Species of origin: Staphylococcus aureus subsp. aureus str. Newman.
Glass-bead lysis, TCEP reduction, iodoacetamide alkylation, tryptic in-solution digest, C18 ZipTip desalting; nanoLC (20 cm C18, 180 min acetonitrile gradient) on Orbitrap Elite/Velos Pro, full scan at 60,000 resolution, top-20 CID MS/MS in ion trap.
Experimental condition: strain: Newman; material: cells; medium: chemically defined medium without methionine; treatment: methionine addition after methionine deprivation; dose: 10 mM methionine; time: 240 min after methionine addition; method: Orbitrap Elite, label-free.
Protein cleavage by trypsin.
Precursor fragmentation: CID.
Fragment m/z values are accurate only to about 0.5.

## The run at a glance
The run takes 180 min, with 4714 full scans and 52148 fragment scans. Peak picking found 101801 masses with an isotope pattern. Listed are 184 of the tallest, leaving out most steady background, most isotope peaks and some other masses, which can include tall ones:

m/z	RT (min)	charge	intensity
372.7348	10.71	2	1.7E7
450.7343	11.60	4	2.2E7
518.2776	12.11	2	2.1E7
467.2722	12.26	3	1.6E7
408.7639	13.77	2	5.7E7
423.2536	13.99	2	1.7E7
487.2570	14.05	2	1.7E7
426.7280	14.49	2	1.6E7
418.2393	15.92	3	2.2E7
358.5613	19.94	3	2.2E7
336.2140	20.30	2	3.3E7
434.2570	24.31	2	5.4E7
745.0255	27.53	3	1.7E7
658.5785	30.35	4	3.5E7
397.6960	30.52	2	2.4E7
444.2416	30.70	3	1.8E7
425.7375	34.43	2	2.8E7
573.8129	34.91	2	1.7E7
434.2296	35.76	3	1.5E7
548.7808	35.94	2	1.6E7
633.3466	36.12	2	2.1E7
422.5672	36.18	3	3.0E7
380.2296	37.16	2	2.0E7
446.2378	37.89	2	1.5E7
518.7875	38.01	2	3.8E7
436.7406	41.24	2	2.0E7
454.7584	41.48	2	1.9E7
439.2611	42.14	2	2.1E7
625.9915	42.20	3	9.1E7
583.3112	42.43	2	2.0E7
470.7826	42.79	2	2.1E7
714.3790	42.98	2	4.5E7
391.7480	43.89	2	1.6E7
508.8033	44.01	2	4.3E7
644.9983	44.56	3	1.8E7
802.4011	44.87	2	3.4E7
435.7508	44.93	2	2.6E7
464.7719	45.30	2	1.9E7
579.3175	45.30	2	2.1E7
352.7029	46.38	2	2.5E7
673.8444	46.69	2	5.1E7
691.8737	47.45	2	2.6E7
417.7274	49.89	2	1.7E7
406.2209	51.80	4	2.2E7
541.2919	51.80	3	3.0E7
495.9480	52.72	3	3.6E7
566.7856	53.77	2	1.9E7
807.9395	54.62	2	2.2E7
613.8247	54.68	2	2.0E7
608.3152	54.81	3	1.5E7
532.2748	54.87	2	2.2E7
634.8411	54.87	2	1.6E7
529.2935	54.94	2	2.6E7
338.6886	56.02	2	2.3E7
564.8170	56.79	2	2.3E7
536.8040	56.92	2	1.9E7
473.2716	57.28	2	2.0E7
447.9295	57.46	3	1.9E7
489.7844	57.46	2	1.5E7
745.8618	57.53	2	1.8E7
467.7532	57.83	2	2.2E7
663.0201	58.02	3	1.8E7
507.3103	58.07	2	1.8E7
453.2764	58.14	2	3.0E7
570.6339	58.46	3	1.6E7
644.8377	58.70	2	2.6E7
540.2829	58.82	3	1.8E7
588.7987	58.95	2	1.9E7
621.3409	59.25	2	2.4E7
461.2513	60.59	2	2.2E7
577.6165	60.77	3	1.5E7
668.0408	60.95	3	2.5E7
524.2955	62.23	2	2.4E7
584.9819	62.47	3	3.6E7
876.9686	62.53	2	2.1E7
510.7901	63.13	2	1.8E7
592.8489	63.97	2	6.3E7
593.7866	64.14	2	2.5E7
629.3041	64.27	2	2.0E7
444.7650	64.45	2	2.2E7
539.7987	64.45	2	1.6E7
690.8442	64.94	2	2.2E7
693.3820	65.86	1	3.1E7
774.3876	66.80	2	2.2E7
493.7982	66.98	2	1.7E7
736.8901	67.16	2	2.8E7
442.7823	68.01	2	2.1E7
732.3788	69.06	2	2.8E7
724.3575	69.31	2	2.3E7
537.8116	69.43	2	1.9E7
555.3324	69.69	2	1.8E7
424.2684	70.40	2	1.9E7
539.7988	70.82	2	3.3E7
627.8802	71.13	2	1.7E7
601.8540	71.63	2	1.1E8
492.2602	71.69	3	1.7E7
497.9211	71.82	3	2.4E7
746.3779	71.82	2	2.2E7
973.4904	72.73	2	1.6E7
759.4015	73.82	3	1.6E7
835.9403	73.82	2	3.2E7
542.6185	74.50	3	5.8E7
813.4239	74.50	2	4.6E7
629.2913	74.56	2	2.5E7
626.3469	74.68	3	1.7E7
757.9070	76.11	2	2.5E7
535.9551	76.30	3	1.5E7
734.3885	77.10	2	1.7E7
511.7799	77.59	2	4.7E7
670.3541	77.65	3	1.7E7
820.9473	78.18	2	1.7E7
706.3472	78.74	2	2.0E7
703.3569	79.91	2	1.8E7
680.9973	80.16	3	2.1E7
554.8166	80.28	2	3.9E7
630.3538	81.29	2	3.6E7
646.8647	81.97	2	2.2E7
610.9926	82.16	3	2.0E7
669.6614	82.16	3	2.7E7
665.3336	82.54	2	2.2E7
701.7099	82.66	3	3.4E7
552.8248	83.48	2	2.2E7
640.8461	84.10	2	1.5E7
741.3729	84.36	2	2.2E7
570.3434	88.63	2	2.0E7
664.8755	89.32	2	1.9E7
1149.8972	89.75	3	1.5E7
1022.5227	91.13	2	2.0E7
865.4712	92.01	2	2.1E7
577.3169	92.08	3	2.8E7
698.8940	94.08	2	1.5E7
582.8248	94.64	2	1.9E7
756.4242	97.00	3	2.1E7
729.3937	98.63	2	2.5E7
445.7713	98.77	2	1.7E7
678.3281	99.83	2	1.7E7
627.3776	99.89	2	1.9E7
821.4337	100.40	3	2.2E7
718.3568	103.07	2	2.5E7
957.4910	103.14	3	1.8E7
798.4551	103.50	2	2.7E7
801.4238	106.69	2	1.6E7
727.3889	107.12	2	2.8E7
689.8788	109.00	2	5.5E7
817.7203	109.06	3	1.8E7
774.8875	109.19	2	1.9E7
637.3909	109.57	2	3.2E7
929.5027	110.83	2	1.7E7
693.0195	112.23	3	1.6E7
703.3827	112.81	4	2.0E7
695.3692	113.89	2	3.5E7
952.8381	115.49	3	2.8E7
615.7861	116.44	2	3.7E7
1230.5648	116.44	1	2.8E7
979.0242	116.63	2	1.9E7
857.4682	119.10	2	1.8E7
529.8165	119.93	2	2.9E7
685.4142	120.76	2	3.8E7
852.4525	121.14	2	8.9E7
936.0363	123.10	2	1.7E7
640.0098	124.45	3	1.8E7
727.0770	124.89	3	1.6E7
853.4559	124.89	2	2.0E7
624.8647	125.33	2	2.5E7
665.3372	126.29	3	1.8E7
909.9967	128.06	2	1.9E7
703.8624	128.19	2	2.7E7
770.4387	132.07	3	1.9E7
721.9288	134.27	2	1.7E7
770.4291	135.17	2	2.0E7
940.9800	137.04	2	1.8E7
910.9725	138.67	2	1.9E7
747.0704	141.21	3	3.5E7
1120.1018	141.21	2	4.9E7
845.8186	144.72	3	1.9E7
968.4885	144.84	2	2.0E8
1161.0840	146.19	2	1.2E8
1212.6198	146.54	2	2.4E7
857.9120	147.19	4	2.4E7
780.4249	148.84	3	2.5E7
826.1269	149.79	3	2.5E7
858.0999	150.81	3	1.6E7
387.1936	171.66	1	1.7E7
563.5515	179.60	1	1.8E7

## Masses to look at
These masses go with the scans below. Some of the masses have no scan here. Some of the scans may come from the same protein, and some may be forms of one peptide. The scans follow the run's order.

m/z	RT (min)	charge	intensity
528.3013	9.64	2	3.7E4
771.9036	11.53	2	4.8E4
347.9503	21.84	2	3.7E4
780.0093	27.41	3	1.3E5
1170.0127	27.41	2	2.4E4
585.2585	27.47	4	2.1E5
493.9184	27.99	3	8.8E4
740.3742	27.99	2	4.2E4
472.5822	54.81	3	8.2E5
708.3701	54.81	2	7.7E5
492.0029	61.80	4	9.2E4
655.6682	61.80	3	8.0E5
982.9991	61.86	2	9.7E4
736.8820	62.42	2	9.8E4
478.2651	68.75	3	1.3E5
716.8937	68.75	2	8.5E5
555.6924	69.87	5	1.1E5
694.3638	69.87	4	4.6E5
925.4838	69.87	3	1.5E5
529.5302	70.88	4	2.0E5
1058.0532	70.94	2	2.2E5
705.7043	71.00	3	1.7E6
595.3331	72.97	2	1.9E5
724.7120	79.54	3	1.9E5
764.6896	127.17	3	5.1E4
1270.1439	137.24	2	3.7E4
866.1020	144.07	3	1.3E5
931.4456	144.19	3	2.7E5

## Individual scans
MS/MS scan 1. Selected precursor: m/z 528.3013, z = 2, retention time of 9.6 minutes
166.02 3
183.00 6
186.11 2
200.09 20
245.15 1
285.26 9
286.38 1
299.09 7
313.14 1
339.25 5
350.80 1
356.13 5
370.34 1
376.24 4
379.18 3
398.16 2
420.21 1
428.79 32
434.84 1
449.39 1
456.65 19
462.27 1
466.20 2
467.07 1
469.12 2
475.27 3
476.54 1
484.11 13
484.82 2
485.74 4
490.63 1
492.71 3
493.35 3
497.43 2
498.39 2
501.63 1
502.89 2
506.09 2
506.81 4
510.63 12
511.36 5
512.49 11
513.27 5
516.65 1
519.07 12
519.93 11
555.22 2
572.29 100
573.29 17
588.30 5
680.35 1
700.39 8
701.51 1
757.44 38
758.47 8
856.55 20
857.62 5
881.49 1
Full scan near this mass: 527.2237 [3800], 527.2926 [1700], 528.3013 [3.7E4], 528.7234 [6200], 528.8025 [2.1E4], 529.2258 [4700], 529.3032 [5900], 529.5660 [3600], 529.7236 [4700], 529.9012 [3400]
Putative peptide: AQVGKPVSNR 99%
Assignments: b2-NH3+ = 183.00, b2+ = 200.09, b3+ = 299.09, b4-NH3+ = 339.25, b4+ = 356.13, y3+ = 376.24, y7++ = 379.18, y8++ = 428.79, y4+ = 475.27, y9++ = 492.71, precursor-H2O++ = 519.07, y5+ = 572.29, y5+ iso1 = 573.29, y6+ = 700.39, y6+ iso1 = 701.51, y7+ = 757.44, y7+ iso1 = 758.47, y8+ = 856.55, y8+ iso1 = 857.62, b9+ = 881.49

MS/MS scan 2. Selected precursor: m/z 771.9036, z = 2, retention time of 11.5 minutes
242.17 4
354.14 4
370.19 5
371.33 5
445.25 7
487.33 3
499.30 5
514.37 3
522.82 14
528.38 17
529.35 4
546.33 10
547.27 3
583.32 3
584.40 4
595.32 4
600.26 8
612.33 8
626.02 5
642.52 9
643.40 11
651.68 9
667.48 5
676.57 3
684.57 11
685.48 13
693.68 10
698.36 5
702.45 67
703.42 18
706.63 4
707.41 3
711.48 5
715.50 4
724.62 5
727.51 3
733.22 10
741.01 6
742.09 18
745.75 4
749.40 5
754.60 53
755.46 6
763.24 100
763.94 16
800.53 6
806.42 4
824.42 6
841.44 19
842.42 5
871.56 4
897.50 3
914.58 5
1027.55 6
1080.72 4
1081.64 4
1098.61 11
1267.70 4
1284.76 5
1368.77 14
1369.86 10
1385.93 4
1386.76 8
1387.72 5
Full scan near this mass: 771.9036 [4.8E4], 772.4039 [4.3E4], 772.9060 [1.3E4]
Putative peptide: LQQELNDKENRR 99%
Assignments: b2+ = 242.17, b3+ = 370.19, y3+ = 445.25, b4+ = 499.30, y8++ = 522.82, a5+ = 584.40, b5-NH3+ = 595.32, b5+ = 612.33, y10-H2O++ = 642.52, y10++ = 651.68, y5+ = 702.45, y5+ iso1 = 703.42, y11++ = 715.50, precursor-H2O++ = 763.24, y6-NH3+ = 800.53, b7-NH3+ = 824.42, b7+ = 841.44, b7+ iso1 = 842.42, y8-NH3+ = 1027.55, b9-H2O+ = 1080.72, b9-NH3+ = 1081.64, b9+ = 1098.61, y10-NH3+ = 1284.76, b11+ = 1368.77, b11+ iso1 = 1369.86

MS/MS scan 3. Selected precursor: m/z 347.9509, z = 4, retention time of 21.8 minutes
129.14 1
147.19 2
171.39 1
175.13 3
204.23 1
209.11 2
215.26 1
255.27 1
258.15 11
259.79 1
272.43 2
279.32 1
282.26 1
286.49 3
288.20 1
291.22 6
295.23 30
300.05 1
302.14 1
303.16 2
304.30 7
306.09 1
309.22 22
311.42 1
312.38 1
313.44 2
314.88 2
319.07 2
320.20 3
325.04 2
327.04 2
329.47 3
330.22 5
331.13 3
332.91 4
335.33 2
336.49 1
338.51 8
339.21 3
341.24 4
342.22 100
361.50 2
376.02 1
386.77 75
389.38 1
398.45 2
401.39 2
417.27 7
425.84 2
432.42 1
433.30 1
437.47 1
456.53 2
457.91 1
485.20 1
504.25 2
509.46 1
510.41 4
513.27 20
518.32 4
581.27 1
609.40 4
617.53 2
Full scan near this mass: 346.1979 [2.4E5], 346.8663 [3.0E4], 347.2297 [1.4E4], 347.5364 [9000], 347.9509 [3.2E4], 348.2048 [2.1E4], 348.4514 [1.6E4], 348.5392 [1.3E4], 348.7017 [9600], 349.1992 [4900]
Putative peptide: none found

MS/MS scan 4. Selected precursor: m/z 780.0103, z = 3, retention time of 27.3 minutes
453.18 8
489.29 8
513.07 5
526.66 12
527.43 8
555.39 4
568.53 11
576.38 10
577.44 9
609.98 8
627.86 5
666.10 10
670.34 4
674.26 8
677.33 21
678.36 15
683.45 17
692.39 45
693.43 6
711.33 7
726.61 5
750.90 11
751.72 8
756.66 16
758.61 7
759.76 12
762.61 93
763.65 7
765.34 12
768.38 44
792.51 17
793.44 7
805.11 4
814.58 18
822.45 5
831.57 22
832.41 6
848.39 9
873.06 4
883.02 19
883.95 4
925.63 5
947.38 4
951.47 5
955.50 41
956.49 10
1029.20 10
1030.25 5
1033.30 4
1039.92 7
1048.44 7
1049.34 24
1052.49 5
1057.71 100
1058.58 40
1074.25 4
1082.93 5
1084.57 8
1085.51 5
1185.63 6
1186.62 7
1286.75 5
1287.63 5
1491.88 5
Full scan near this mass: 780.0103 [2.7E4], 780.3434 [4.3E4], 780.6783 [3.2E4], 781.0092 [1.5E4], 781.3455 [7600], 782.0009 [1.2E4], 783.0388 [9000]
Putative peptide: SHGYEHHGFTTEYDTSSQVR 99%
Assignments: b8++ = 453.18, y4+ = 489.29, b9++ = 526.66, b10-H2O++ = 568.53, y5+ = 576.38, b11++ = 627.86, y6+ = 677.33, b12++ = 692.39, b6+ = 711.33, y7+ = 792.51, y7+ iso1 = 793.44, y14++ = 814.58, b14-H2O++ = 822.45, b14++ = 831.57, b7+ = 848.39, b15-H2O++ = 873.06, y15++ = 883.02, b16++ = 925.63, y16++ = 947.38, y8+ = 955.50, y8+ iso1 = 956.49, y17++ = 1029.20, b9+ = 1052.49, y18++ = 1057.71, y9+ = 1084.57, y9+ iso1 = 1085.51, y10+ = 1185.63, y11+ = 1286.75

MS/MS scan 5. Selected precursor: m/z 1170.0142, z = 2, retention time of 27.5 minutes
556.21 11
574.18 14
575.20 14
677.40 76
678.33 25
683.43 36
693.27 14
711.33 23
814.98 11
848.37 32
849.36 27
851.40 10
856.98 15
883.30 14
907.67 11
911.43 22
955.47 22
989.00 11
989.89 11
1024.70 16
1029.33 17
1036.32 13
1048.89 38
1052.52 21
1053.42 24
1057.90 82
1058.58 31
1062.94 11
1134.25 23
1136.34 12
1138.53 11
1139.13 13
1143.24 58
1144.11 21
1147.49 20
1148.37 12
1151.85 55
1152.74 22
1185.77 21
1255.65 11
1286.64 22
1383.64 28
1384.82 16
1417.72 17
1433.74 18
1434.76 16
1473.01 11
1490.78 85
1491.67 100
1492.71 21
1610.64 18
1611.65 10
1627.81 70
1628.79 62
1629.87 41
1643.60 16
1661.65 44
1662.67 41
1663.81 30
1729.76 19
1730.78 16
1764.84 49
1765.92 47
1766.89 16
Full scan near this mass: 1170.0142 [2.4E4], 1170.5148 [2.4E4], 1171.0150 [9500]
Putative peptide: SHGYEHHGFTTEYDTSSQVR as its M+1 isotope 99%
Assignments: b5-H2O+ = 556.21, b5+ = 574.18, y6+ = 677.40, y6+ iso1 = 678.33, b6-H2O+ = 693.27, b6+ = 711.33, b7+ = 848.37, y8+ = 955.47, b9+ = 1052.52, y18++ = 1057.90, y11+ = 1286.64, b12+ = 1383.64, b12+ iso1 = 1384.82, y12+ = 1433.74, y12+ iso1 = 1434.76, y13+ = 1490.78, y14+ = 1627.81, y14+ iso1 = 1628.79, b14-H2O+ = 1643.60, b14+ = 1661.65, b14+ iso1 = 1662.67, y15+ = 1764.84, y15+ iso1 = 1765.92

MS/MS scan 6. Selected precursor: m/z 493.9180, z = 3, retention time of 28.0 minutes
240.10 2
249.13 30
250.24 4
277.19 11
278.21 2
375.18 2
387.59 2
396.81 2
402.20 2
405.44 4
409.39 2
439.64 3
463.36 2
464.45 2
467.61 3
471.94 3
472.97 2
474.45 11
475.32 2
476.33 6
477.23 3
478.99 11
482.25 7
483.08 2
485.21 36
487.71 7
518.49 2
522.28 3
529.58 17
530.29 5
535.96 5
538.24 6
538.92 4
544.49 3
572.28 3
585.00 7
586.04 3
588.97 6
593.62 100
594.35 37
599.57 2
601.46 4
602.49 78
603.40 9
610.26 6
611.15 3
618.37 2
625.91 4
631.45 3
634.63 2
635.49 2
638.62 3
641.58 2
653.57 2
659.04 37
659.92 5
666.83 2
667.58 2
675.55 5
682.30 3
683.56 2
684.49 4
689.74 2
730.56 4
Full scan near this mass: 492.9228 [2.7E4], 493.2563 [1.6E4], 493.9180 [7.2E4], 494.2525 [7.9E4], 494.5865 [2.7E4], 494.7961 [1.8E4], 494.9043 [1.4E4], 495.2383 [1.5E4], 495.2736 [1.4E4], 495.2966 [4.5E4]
Putative peptide: YLQQHQC[+57.0215]LYVK 99%
Assignments: a2+ = 249.13, b2+ = 277.19, y3+ = 409.39, y7++ = 474.45, y4+ = 522.28, y8-H2O++ or y8-NH3++ = 529.58, y9++ = 602.49, y10++ = 659.04, y5+ = 682.30

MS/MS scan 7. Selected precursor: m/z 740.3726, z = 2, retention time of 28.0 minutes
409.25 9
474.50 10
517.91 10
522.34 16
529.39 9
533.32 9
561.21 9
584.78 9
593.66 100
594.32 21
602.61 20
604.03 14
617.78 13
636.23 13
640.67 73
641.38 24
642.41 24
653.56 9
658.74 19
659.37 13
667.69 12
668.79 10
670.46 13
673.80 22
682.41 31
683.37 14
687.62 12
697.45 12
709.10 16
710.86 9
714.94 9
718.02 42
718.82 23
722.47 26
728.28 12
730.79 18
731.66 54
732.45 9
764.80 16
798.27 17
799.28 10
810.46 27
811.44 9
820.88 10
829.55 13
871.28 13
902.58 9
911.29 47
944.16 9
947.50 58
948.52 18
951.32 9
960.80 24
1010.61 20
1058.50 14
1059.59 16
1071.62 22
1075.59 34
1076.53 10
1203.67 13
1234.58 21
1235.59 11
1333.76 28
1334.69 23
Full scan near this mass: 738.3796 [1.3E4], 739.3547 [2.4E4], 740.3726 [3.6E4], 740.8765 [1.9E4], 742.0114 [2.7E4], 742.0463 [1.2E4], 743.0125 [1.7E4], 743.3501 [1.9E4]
The same neutral mass as scan 6, at another charge and at about the same time. The peaks in common include that scan's y3+, y4+, y5+ and y7++.
Putative peptide: YLQQHQC[+57.0215]LYVK 99%
Assignments: y3+ = 409.25, y7++ = 474.50, y4+ = 522.34, b4+ = 533.32, b5+ = 670.46, y5+ = 682.41, y5+ iso1 = 683.37, precursor-H2O++ = 731.66, y6+ = 810.46, y6+ iso1 = 811.44, y7+ = 947.50, y7+ iso1 = 948.52, b8+ = 1071.62, y8+ = 1075.59, y8+ iso1 = 1076.53, y9+ = 1203.67, b9+ = 1234.58, b9+ iso1 = 1235.59, b10+ = 1333.76, b10+ iso1 = 1334.69

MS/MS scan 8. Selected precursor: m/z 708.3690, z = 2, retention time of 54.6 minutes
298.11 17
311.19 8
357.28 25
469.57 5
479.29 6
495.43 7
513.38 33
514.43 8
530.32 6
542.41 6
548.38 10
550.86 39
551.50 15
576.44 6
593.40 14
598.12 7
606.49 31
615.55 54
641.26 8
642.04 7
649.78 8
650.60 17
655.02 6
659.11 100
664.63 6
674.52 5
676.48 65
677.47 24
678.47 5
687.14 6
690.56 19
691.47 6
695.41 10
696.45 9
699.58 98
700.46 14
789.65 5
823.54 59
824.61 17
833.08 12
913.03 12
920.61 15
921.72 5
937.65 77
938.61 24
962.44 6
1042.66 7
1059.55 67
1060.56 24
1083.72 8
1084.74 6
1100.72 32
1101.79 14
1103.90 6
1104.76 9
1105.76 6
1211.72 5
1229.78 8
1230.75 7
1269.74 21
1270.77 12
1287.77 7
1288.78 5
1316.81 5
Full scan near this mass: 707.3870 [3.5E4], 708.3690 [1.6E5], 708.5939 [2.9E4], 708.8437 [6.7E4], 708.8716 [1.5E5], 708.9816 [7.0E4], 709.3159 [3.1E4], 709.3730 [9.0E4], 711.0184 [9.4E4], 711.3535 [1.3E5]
Putative peptide: VSEYNFYRPLK 99%
Assignments: b3-H2O+ = 298.11, y3+ = 357.28, y7++ = 469.57, b4+ = 479.29, y4-H2O+ = 495.43, y4+ = 513.38, y4+ iso1 = 514.43, b8++ = 530.32, y8++ = 550.86, b5+ = 593.40, y9-H2O++ = 606.49, y9++ = 615.55, y10++ = 659.11, y5+ = 676.48, y5+ iso1 = 677.47, precursor-H2O++ = 699.58, y6+ = 823.54, y6+ iso1 = 824.61, y7-NH3+ = 920.61, y7-NH3+ iso1 = 921.72, y7+ = 937.65, y7+ iso1 = 938.61, b8-NH3+ = 1042.66, b8+ = 1059.55, b8+ iso1 = 1060.56, y8+ = 1100.72, y8+ iso1 = 1101.79, y9-H2O+ = 1211.72, y9+ = 1229.78, y9+ iso1 = 1230.75, b10+ = 1269.74, b10+ iso1 = 1270.77, y10+ = 1316.81

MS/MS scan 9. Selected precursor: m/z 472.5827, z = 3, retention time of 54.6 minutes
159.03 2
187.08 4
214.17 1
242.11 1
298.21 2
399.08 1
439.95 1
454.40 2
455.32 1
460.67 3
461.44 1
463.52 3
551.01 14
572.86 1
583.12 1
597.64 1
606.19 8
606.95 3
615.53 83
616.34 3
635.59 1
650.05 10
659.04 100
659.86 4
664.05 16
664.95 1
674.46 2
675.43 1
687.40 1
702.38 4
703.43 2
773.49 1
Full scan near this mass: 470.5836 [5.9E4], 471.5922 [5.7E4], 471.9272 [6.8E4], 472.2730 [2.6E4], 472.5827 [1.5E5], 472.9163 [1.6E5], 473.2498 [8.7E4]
The same neutral mass as scan 8, in a different charge state and at about the same time. Shared peaks include scan 8's y8++, y9++ and y10++.
Putative peptide: VSEYNFYRPLK 90%
Assignments: b2+ = 187.08, y8++ = 551.01, y9-H2O++ = 606.19, y9++ = 615.53, y10-H2O++ = 650.05, y10++ = 659.04

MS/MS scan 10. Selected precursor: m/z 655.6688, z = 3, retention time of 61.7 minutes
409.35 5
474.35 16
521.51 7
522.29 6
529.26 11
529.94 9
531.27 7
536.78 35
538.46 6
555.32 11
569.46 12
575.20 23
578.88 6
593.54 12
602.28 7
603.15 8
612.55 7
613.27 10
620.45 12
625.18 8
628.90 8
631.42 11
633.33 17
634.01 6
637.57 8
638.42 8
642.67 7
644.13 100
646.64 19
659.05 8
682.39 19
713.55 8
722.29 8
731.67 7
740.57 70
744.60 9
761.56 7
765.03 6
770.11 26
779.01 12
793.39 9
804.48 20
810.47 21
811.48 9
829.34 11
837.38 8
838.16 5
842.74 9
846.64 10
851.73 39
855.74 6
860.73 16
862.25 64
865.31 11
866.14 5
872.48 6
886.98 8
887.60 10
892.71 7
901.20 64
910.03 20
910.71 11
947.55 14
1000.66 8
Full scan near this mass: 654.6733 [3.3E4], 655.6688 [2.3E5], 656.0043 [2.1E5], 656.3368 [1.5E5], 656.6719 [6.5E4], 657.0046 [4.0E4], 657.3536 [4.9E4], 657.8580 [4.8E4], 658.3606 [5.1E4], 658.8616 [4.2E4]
Relative to scan 6, the neutral mass is about 485.25 Da heavier. Shared peaks include scan 6's y3+, y5+, y7++, y9++ and y10++.
Putative peptide: ELDKYLQQHQC[+57.0215]LYVK 99%
Assignments: y3+ = 409.35, y7++ = 474.35, y12+++ = 536.78, y8++ = 538.46, y13+++ = 575.20, y9++ = 602.28, b5-H2O+ = 631.42, y10++ = 659.05, y5+ = 682.39, b11-H2O++ = 713.55, b11++ = 722.29, y11++ = 740.57, b12-H2O++ = 770.11, b12++ = 779.01, y6-NH3+ = 793.39, y12++ = 804.48, y6+ = 810.47, y6+ iso1 = 811.48, b13-H2O++ = 851.73, b13++ = 860.73, y13++ = 862.25, b7-H2O+ = 872.48, b14-H2O++ = 901.20, y7+ = 947.55

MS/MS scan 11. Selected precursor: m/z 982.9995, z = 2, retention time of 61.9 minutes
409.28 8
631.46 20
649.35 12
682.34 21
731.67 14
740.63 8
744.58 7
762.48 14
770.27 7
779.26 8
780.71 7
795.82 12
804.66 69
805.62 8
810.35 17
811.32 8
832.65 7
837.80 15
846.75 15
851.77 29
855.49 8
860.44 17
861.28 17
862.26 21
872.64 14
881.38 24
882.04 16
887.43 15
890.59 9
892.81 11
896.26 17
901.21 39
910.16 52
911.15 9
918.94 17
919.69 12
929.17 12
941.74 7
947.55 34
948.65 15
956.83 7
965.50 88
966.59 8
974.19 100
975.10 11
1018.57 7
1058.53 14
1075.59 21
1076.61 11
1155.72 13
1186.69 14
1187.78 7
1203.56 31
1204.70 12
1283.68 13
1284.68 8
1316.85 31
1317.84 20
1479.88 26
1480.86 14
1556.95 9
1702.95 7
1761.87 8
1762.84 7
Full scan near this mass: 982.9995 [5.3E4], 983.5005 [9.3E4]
The same neutral mass as scan 10, in a different charge state and at about the same time. Shared peaks include that scan's b13++, y3+, y5+, y6+, y7+, y11++, y12++ and y13++.
Putative peptide: ELDKYLQQHQC[+57.0215]LYVK 99%
Assignments: y3+ = 409.28, b5-H2O+ = 631.46, b5+ = 649.35, y5+ = 682.34, y11++ = 740.63, b6-H2O+ = 744.58, b6+ = 762.48, b12++ = 779.26, y12++ = 804.66, y6+ = 810.35, y6+ iso1 = 811.32, b13++ = 860.44, y13++ = 862.26, b7-H2O+ = 872.64, b7+ = 890.59, b14-H2O++ = 901.21, b14++ = 910.16, y7+ = 947.55, y7+ iso1 = 948.65, precursor-H2O++ = 974.19, b8+ = 1018.57, y8-NH3+ = 1058.53, y8+ = 1075.59, y8+ iso1 = 1076.61, b9+ = 1155.72, y9-NH3+ = 1186.69, y9-NH3+ iso1 = 1187.78, y9+ = 1203.56, y9+ iso1 = 1204.70, b10+ = 1283.68, b10+ iso1 = 1284.68, y10+ = 1316.85, y10+ iso1 = 1317.84, y11+ = 1479.88, y11+ iso1 = 1480.86, b12+ = 1556.95, b13-NH3+ = 1702.95

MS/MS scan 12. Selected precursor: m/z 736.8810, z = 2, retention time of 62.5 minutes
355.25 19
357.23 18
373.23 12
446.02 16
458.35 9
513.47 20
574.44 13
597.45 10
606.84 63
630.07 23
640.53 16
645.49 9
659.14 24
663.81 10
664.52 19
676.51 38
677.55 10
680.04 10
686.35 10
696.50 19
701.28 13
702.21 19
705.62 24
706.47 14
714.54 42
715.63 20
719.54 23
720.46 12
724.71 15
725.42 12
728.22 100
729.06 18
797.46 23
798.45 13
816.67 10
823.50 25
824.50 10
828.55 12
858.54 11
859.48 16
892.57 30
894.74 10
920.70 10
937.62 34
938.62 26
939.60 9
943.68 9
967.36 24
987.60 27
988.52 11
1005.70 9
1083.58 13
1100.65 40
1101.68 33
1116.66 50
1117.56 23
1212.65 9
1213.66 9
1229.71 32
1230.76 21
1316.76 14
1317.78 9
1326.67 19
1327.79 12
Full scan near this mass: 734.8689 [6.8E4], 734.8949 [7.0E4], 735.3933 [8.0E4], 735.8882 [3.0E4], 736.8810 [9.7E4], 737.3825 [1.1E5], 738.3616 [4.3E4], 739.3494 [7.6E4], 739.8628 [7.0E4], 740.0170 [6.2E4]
Relative to scan 8, the neutral mass is about 57.02 Da heavier. Shared peaks include that scan's y4+, y5+, y6+, y7+, y8+, y9+, y10+ and y10++. Shifted by that mass: that scan's b8+ to 1116.66, b10+ to 1326.67.
Putative peptide: [+57.0215]-VSEYNFYRPLK 90%
Assignments: b3-H2O+ = 355.25, y3+ = 357.23, b3+ = 373.23, y4+ = 513.47, y10++ = 659.14, y5+ = 676.51, y5+ iso1 = 677.55, precursor-H2O++ = 728.22, b6+ = 797.46, b6+ iso1 = 798.45, y6+ = 823.50, y6+ iso1 = 824.50, y7+ = 937.62, y7+ iso1 = 938.62, y8+ = 1100.65, y8+ iso1 = 1101.68, b8+ = 1116.66, b8+ iso1 = 1117.56, y9-NH3+ = 1212.65, b9+ = 1213.66, y9+ = 1229.71, y9+ iso1 = 1230.76, y10+ = 1316.76, y10+ iso1 = 1317.78, b10+ = 1326.67, b10+ iso1 = 1327.79

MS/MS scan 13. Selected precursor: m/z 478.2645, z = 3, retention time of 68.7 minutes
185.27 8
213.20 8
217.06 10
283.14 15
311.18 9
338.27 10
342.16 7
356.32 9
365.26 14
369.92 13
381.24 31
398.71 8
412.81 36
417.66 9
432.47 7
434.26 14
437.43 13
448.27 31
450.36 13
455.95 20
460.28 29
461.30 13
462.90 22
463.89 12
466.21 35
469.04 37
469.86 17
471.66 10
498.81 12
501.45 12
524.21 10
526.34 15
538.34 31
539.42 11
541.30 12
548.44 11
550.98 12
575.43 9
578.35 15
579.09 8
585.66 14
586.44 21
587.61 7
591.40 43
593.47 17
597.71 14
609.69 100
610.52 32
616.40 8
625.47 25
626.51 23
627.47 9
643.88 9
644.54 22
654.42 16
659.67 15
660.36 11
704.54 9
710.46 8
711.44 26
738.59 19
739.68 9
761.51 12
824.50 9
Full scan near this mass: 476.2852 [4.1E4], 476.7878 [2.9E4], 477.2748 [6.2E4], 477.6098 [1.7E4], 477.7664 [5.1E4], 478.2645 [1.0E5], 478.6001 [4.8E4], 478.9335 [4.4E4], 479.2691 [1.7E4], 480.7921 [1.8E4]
Putative peptide: DKAPEIGLATVYR 99%
Assignments: y2+ = 338.27, b7++ = 356.32, b8++ = 412.81, y3+ = 437.43, b9++ = 448.27, b10++ = 498.81, y4+ = 538.34, y4+ iso1 = 539.42, b5+ = 541.30, b11++ = 548.44, y5+ = 609.69, y5+ iso1 = 610.52, b6+ = 654.42, y12++ = 659.67, b7+ = 711.44, b8+ = 824.50

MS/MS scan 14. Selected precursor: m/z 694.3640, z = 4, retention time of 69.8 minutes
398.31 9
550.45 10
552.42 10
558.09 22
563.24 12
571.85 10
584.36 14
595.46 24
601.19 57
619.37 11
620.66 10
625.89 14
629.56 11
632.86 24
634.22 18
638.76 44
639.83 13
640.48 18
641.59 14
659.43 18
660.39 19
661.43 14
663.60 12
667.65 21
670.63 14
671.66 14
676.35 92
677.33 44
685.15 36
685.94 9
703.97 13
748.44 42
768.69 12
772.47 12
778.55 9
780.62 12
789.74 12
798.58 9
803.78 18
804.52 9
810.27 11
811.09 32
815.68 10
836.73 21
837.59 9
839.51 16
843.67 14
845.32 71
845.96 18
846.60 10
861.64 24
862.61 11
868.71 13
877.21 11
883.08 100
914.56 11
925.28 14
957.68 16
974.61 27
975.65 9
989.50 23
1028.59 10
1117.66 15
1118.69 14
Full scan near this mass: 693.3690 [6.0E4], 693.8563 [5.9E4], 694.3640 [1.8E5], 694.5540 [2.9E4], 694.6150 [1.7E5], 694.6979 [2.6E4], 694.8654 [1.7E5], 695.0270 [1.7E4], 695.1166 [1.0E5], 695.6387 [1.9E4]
Putative peptide: KIAELDKQIDHDQHELLNASELSK 99%
Assignments: y5+ = 563.24, b15+++ = 601.19, y6+ = 634.22, b16+++ = 638.76, y12++ = 685.15, b12++ = 703.97, y7+ = 748.44, b7+ = 798.58, y14++ = 811.09, b14++ = 836.73, y22+++ = 845.32, y8+ = 861.64, y8+ iso1 = 862.61, y15++ = 868.71, y23+++ = 883.08, y16++ = 925.28, b16++ = 957.68, y9+ = 974.61, y9+ iso1 = 975.65

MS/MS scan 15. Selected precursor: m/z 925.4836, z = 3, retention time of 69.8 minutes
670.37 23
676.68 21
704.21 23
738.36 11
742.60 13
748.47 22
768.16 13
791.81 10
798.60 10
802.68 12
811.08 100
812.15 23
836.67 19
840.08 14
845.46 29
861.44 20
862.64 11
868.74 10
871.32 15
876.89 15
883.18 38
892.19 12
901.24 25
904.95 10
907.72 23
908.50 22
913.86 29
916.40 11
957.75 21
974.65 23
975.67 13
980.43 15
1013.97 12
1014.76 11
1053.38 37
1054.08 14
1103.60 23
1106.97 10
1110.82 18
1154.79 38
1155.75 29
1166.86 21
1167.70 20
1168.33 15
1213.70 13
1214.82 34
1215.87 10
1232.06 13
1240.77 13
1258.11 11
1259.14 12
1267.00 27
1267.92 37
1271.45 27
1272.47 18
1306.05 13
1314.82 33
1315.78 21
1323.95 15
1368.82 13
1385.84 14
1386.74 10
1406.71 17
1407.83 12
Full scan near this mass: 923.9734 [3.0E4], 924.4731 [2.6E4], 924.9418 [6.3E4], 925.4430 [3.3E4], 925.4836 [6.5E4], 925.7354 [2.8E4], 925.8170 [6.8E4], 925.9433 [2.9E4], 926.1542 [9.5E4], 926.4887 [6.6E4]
Same neutral mass as scan 14, at another charge and at about the same time. The peaks in common include scan 14's b14++, b16++, y7+, y8+, y9+, y14++, y15++ and y23+++.
Putative peptide: KIAELDKQIDHDQHELLNASELSK 99%
Assignments: b6+ = 670.37, b12++ = 704.21, y13++ = 742.60, y7+ = 748.47, b13++ = 768.16, b7+ = 798.60, y14++ = 811.08, b14++ = 836.67, y8+ = 861.44, y15++ = 868.74, y23+++ = 883.18, b15++ = 901.24, b16++ = 957.75, y9+ = 974.65, y9+ iso1 = 975.67, y18++ = 1053.38, y10+ = 1103.60, b19++ = 1106.97, y19++ = 1110.82, b10+ = 1154.79, b10+ iso1 = 1155.75, b21++ = 1214.82, y11+ = 1240.77, b22++ = 1271.45, b23++ = 1314.82, y23++ = 1323.95, y12+ = 1368.82, b12+ = 1406.71, b12+ iso1 = 1407.83

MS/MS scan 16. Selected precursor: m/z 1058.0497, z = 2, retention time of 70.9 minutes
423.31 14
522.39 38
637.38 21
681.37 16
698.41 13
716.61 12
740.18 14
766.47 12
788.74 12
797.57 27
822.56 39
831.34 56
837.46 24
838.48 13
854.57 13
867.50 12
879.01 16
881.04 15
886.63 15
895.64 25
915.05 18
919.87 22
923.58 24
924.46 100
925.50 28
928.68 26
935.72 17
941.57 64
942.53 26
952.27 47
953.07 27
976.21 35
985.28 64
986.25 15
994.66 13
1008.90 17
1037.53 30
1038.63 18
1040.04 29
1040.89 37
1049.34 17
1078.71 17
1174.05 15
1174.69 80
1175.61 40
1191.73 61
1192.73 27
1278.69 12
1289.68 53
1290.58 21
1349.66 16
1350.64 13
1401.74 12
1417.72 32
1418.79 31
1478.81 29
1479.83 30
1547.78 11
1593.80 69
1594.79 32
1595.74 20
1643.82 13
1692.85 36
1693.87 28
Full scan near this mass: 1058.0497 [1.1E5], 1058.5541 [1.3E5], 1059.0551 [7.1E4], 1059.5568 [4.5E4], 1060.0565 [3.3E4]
Putative peptide: VLIENEKDHLSAEDVYLK 99%
Assignments: y3+ = 423.31, y4+ = 522.39, y5+ = 637.38, b6-NH3+ = 681.37, b6+ = 698.41, y6+ = 766.47, b14++ = 797.57, y14++ = 831.34, y7+ = 837.46, y7+ iso1 = 838.48, y15-H2O++ = 886.63, y15++ = 895.64, b8-H2O+ = 923.58, y8+ = 924.46, y8+ iso1 = 925.50, b16++ = 928.68, b8+ = 941.57, b8+ iso1 = 942.53, y16++ = 952.27, b17++ = 985.28, y9+ = 1037.53, y9+ iso1 = 1038.63, precursor-H2O++ = 1049.34, b9+ = 1078.71, y10+ = 1174.69, y10+ iso1 = 1175.61, b10+ = 1191.73, b10+ iso1 = 1192.73, b11+ = 1278.69, y11+ = 1289.68, y11+ iso1 = 1290.58, b12+ = 1349.66, b12+ iso1 = 1350.64, y12+ = 1417.72, y12+ iso1 = 1418.79, b13+ = 1478.81, b13+ iso1 = 1479.83, b14+ = 1593.80, b14+ iso1 = 1594.79, y14-NH3+ = 1643.82, b15+ = 1692.85, b15+ iso1 = 1693.87

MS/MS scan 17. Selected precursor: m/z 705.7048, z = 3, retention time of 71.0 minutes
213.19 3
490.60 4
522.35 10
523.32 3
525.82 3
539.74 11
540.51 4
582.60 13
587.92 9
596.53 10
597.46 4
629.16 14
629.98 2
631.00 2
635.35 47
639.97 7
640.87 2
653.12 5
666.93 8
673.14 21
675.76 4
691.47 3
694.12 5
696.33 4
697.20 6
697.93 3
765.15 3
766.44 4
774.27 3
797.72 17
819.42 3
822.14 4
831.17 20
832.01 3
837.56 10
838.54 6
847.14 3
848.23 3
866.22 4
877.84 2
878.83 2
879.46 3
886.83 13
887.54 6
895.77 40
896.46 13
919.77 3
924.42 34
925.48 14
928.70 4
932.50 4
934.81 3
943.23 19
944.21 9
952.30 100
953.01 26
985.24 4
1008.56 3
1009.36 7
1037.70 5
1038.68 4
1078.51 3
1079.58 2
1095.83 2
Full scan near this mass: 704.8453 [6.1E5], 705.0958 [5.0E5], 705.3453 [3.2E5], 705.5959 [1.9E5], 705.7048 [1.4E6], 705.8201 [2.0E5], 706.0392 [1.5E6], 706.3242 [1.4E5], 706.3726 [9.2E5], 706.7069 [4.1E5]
The same neutral mass as scan 16, at another charge and at about the same time. Recurring here: that scan's y4+, y6+, y7+, y8+, y9+, y14++, y15++ and y16++.
Putative peptide: VLIENEKDHLSAEDVYLK 99%
Assignments: b2+ = 213.19, y4+ = 522.35, y4+ iso1 = 523.32, b9++ = 539.74, b10++ = 596.53, y16-H2O+++ = 629.16, y16+++ = 635.35, b11++ = 639.97, y17+++ = 673.14, y6+ = 766.44, b14++ = 797.72, y7-H2O+ = 819.42, y14++ = 831.17, y7+ = 837.56, y7+ iso1 = 838.54, b15++ = 847.14, y15++ = 895.77, y8+ = 924.42, y8+ iso1 = 925.48, b16++ = 928.70, y16-H2O++ = 943.23, y16++ = 952.30, b17++ = 985.24, y17++ = 1008.56, y9+ = 1037.70, y9+ iso1 = 1038.68, b9+ = 1078.51

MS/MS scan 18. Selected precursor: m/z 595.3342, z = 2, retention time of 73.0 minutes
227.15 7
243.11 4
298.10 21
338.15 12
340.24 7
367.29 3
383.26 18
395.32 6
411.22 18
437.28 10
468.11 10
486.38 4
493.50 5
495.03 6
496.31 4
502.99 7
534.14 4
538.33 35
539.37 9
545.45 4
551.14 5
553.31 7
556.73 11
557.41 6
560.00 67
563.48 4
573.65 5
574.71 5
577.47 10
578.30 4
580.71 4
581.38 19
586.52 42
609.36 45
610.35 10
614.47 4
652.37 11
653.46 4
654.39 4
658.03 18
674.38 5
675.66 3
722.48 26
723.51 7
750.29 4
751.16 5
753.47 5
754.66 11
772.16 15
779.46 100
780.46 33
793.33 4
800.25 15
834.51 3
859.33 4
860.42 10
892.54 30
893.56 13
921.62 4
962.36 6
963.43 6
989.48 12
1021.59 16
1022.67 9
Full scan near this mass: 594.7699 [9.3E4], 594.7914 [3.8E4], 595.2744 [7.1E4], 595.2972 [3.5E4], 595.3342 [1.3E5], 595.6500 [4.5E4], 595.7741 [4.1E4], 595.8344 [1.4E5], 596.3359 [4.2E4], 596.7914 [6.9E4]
Against scan 13, this peptide measures about 243.12 Da lighter. Recurring here: that scan's y2+, y3+, y4+ and y5+. Shifted by that mass: that scan's b5+ to 298.10 (b3+ here), b6+ to 411.22 (b4+ here), b8+ to 581.38 (b6+ here).
Putative peptide: APEIGLATVYR 99%
Assignments: b3+ = 298.10, y2+ = 338.15, a4+ = 383.26, b4+ = 411.22, y3+ = 437.28, y4+ = 538.33, y4+ iso1 = 539.37, a6+ = 553.31, y10++ = 560.00, b6-H2O+ = 563.48, b6+ = 581.38, precursor-H2O++ = 586.52, y5+ = 609.36, y5+ iso1 = 610.35, b7+ = 652.37, b7+ iso1 = 653.46, y6+ = 722.48, y6+ iso1 = 723.51, b8+ = 753.47, y7+ = 779.46, y7+ iso1 = 780.46, b9-H2O+ = 834.51, y8+ = 892.54, y8+ iso1 = 893.56, y9+ = 1021.59, y9+ iso1 = 1022.67

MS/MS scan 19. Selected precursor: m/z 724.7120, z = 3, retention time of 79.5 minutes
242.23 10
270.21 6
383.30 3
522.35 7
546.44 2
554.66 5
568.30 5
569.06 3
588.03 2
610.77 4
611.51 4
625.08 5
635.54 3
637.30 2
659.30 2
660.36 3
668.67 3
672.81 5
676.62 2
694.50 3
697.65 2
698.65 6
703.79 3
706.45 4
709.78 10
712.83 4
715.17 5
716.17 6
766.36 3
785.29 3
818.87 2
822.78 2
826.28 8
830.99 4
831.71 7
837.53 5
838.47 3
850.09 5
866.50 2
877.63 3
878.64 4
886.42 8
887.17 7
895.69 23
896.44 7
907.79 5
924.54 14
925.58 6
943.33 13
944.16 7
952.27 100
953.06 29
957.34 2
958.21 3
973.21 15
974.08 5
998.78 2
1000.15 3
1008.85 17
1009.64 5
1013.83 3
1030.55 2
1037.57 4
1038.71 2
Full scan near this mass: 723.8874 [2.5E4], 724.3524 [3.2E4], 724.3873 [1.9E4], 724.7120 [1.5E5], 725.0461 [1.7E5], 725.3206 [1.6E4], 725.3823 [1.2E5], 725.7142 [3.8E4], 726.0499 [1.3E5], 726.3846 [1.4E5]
Against scan 17, this peptide measures about 57.02 Da heavier. Shared peaks include scan 17's y6+, y7+, y8+, y9+, y14++, y15++, y16++ and y17++. Shifted by that mass: scan 17's b2+ to 270.21.
Putative peptide: [+57.0215]-VLIENEKDHLSAEDVYLK 80%; else something unlisted 20%
Assignments: a2+ or y2-H2O+ = 242.23, b2+ = 270.21, b3+ = 383.30, y4+ = 522.35, y10++ = 588.03, y5+ = 637.30, y12++ = 709.78, y6+ = 766.36, y14++ = 830.99, y7+ = 837.53, y7+ iso1 = 838.47, y15++ = 895.69, y8+ = 924.54, y8+ iso1 = 925.58, y16-H2O++ or y16-NH3++ = 943.33, y16++ = 952.27, y17++ = 1008.85, y9+ = 1037.57, y9+ iso1 = 1038.71

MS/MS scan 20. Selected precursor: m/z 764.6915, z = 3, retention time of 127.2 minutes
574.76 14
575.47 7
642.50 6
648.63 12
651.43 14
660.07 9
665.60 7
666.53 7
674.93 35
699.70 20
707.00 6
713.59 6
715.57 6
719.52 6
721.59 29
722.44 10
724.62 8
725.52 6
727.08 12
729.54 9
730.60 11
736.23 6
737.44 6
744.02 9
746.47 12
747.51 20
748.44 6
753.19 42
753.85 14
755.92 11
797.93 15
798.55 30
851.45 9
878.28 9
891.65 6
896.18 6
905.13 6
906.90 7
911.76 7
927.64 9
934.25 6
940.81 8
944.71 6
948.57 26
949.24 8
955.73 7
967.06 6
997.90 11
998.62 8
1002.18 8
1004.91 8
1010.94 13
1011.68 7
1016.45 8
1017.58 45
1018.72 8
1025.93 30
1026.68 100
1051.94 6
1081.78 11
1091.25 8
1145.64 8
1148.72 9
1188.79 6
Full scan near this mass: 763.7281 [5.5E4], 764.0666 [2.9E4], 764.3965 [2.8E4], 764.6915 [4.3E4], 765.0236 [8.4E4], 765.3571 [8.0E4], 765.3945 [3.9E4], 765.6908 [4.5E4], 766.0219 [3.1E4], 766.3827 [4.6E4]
Putative peptide: unassigned

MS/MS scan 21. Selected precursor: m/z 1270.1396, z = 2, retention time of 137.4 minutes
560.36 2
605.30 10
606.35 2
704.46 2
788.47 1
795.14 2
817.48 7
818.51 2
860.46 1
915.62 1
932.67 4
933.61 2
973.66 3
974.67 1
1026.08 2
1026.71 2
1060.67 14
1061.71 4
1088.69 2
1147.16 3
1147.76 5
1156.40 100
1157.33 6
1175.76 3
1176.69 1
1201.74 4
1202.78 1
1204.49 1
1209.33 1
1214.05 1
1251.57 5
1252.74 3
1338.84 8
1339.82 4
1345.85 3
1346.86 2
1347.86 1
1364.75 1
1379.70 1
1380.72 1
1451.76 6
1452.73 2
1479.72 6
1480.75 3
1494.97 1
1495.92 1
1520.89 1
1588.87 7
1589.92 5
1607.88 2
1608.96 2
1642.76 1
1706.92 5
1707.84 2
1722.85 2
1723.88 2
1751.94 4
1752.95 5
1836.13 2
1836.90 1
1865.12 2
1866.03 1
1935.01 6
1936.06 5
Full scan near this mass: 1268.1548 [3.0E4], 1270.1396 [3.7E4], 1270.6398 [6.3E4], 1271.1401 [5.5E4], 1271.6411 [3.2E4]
Putative peptide: LDPYWLYHLYDKDIVPFEGR 99%
Assignments: y5+ = 605.30, y5+ iso1 = 606.35, y6+ = 704.46, b6+ = 788.47, y7+ = 817.48, y7+ iso1 = 818.51, y8+ = 932.67, y9+ = 1060.67, y9+ iso1 = 1061.71, b8+ = 1088.69, y18-H2O++ = 1147.16, y18++ = 1156.40, y10+ = 1175.76, y10+ iso1 = 1176.69, b9+ = 1201.74, b9+ iso1 = 1202.78, y11+ = 1338.84, y11+ iso1 = 1339.82, b10+ = 1364.75, b11+ = 1479.72, b11+ iso1 = 1480.75, y13+ = 1588.87, b12+ = 1607.88, b12+ iso1 = 1608.96, b13+ = 1722.85, b13+ iso1 = 1723.88, y14+ = 1751.94, y14+ iso1 = 1752.95, b15+ = 1935.01, b15+ iso1 = 1936.06

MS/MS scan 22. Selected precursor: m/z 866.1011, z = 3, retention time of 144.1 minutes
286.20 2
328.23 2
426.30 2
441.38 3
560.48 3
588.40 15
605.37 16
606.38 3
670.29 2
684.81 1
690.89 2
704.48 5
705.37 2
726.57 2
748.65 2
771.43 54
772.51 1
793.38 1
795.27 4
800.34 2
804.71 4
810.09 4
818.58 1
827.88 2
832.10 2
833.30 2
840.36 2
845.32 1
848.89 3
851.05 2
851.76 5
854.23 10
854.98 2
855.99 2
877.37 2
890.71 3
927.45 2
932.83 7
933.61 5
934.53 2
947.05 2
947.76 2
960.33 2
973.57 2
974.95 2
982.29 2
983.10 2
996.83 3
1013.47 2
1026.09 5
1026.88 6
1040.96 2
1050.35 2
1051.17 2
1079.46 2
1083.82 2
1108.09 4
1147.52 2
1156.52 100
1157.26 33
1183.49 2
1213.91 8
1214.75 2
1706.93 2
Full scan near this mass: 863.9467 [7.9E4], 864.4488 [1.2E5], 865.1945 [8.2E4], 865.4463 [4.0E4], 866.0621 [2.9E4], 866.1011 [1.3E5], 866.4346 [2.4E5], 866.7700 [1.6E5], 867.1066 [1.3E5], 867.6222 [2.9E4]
Against scan 21, this peptide measures about 57.02 Da heavier. The peaks in common include that scan's y5+, y6+ and y18++.
Putative peptide: [+57.0215]-LDPYWLYHLYDKDIVPFEGR 80%; else something unlisted 20%
Assignments: b2+ = 286.20, y10++ or y5-NH3+ = 588.40, y5+ = 605.37, y5+ iso1 = 606.38, y6+ = 704.48, y6+ iso1 = 705.37, y18+++ = 771.43, y13++ = 795.27, b13++ = 890.71, b14++ = 947.05, b15++ = 996.83, y16++ = 1026.09, y18++ = 1156.52, y19++ = 1213.91

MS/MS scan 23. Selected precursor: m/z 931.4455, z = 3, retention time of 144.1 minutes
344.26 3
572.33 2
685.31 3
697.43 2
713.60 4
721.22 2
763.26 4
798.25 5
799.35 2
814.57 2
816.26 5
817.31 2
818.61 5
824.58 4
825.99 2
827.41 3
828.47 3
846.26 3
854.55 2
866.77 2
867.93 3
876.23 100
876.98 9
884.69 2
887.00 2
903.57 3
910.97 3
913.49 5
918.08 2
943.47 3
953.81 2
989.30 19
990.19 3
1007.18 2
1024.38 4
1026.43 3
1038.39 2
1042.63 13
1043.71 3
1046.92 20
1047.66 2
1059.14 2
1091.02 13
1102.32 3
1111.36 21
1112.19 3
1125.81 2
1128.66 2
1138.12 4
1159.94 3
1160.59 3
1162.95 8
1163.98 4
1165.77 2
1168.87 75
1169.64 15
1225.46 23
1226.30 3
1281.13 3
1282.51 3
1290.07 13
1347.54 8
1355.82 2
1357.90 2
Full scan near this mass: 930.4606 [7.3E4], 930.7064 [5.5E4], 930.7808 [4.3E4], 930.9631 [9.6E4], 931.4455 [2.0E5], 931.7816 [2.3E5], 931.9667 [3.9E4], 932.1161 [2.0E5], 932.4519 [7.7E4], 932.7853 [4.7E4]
Putative peptide: VDEIDEDLLPEVENRVENEFNFK 99%
Assignments: b3+ = 344.26, b5+ = 572.33, y11++ = 713.60, b7+ = 816.26, b7+ iso1 = 817.31, y13++ = 827.41, y14++ = 876.23, y16++ or b17-H2O++ = 989.30, y8+ = 1026.43, b9+ = 1042.63, b9+ iso1 = 1043.71, y17++ = 1046.92, y18++ = 1111.36, y19++ = 1168.87, y20++ = 1225.46, y21++ = 1290.07

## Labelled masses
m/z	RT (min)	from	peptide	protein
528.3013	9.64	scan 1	AQVGKPVSNR	Secretory antigen SsaA homolog (A0A0H3KAL3)
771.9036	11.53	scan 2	LQQELNDKENRR	femB
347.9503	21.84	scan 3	unknown	-
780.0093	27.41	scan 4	SHGYEHHGFTTEYDTSSQVR	femB
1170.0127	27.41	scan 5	SHGYEHHGFTTEYDTSSQVR as its M+1 isotope	femB
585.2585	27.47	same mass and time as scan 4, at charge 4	SHGYEHHGFTTEYDTSSQVR	femB
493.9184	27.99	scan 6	YLQQHQC[+57.0215]LYVK	femB
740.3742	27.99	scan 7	YLQQHQC[+57.0215]LYVK	femB
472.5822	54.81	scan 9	VSEYNFYRPLK	Secretory antigen SsaA homolog (A0A0H3KAL3)
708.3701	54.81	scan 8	VSEYNFYRPLK	Secretory antigen SsaA homolog (A0A0H3KAL3)
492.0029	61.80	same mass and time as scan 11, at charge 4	ELDKYLQQHQC[+57.0215]LYVK	femB
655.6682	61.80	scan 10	ELDKYLQQHQC[+57.0215]LYVK	femB
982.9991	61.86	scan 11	ELDKYLQQHQC[+57.0215]LYVK	femB
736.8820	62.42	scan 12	[+57.0215]-VSEYNFYRPLK	Secretory antigen SsaA homolog (A0A0H3KAL3)
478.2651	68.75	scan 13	DKAPEIGLATVYR	Iron uptake regulatory protein (A0A0H3KGM3)
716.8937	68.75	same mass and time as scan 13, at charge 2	DKAPEIGLATVYR	Iron uptake regulatory protein (A0A0H3KGM3)
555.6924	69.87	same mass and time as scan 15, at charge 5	KIAELDKQIDHDQHELLNASELSK	femB
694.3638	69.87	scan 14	KIAELDKQIDHDQHELLNASELSK	femB
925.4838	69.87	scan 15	KIAELDKQIDHDQHELLNASELSK	femB
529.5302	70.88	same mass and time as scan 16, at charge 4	VLIENEKDHLSAEDVYLK	Iron uptake regulatory protein (A0A0H3KGM3)
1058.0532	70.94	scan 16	VLIENEKDHLSAEDVYLK	Iron uptake regulatory protein (A0A0H3KGM3)
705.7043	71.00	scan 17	VLIENEKDHLSAEDVYLK	Iron uptake regulatory protein (A0A0H3KGM3)
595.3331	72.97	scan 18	APEIGLATVYR	Iron uptake regulatory protein (A0A0H3KGM3)
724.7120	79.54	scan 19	[+57.0215]-VLIENEKDHLSAEDVYLK (uncertain)	Iron uptake regulatory protein (A0A0H3KGM3), if the peptide is right
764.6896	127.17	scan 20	unknown	-
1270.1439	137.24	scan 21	LDPYWLYHLYDKDIVPFEGR	femB
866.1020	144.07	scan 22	[+57.0215]-LDPYWLYHLYDKDIVPFEGR (uncertain)	femB, if the peptide is right
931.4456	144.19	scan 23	VDEIDEDLLPEVENRVENEFNFK	Iron uptake regulatory protein (A0A0H3KGM3)

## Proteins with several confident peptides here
- Scans 1, 8, 9 and 12: 2 peptides of Secretory antigen SsaA homolog (NWMN_2443, A0A0H3KAL3). These scans cover residues 54-63 and 115-125 of its 143 residues.
- Scans 2, 4, 5, 6, 7, 10, 11, 14, 15 and 21: 6 peptides of Aminoacyltransferase FemB (femB, P0A0A8). These scans cover residues 92-126, 138-157, 253-264 and 280-303 of its 419 residues. Scan 22 may belong here too.
- Scans 13, 16, 17, 18 and 23: 4 peptides of Iron uptake regulatory protein (NWMN_1406, A0A0H3KGM3). These scans cover residues 29-46, 49-61 and 106-128 of its 149 residues. Scan 19 may belong here too.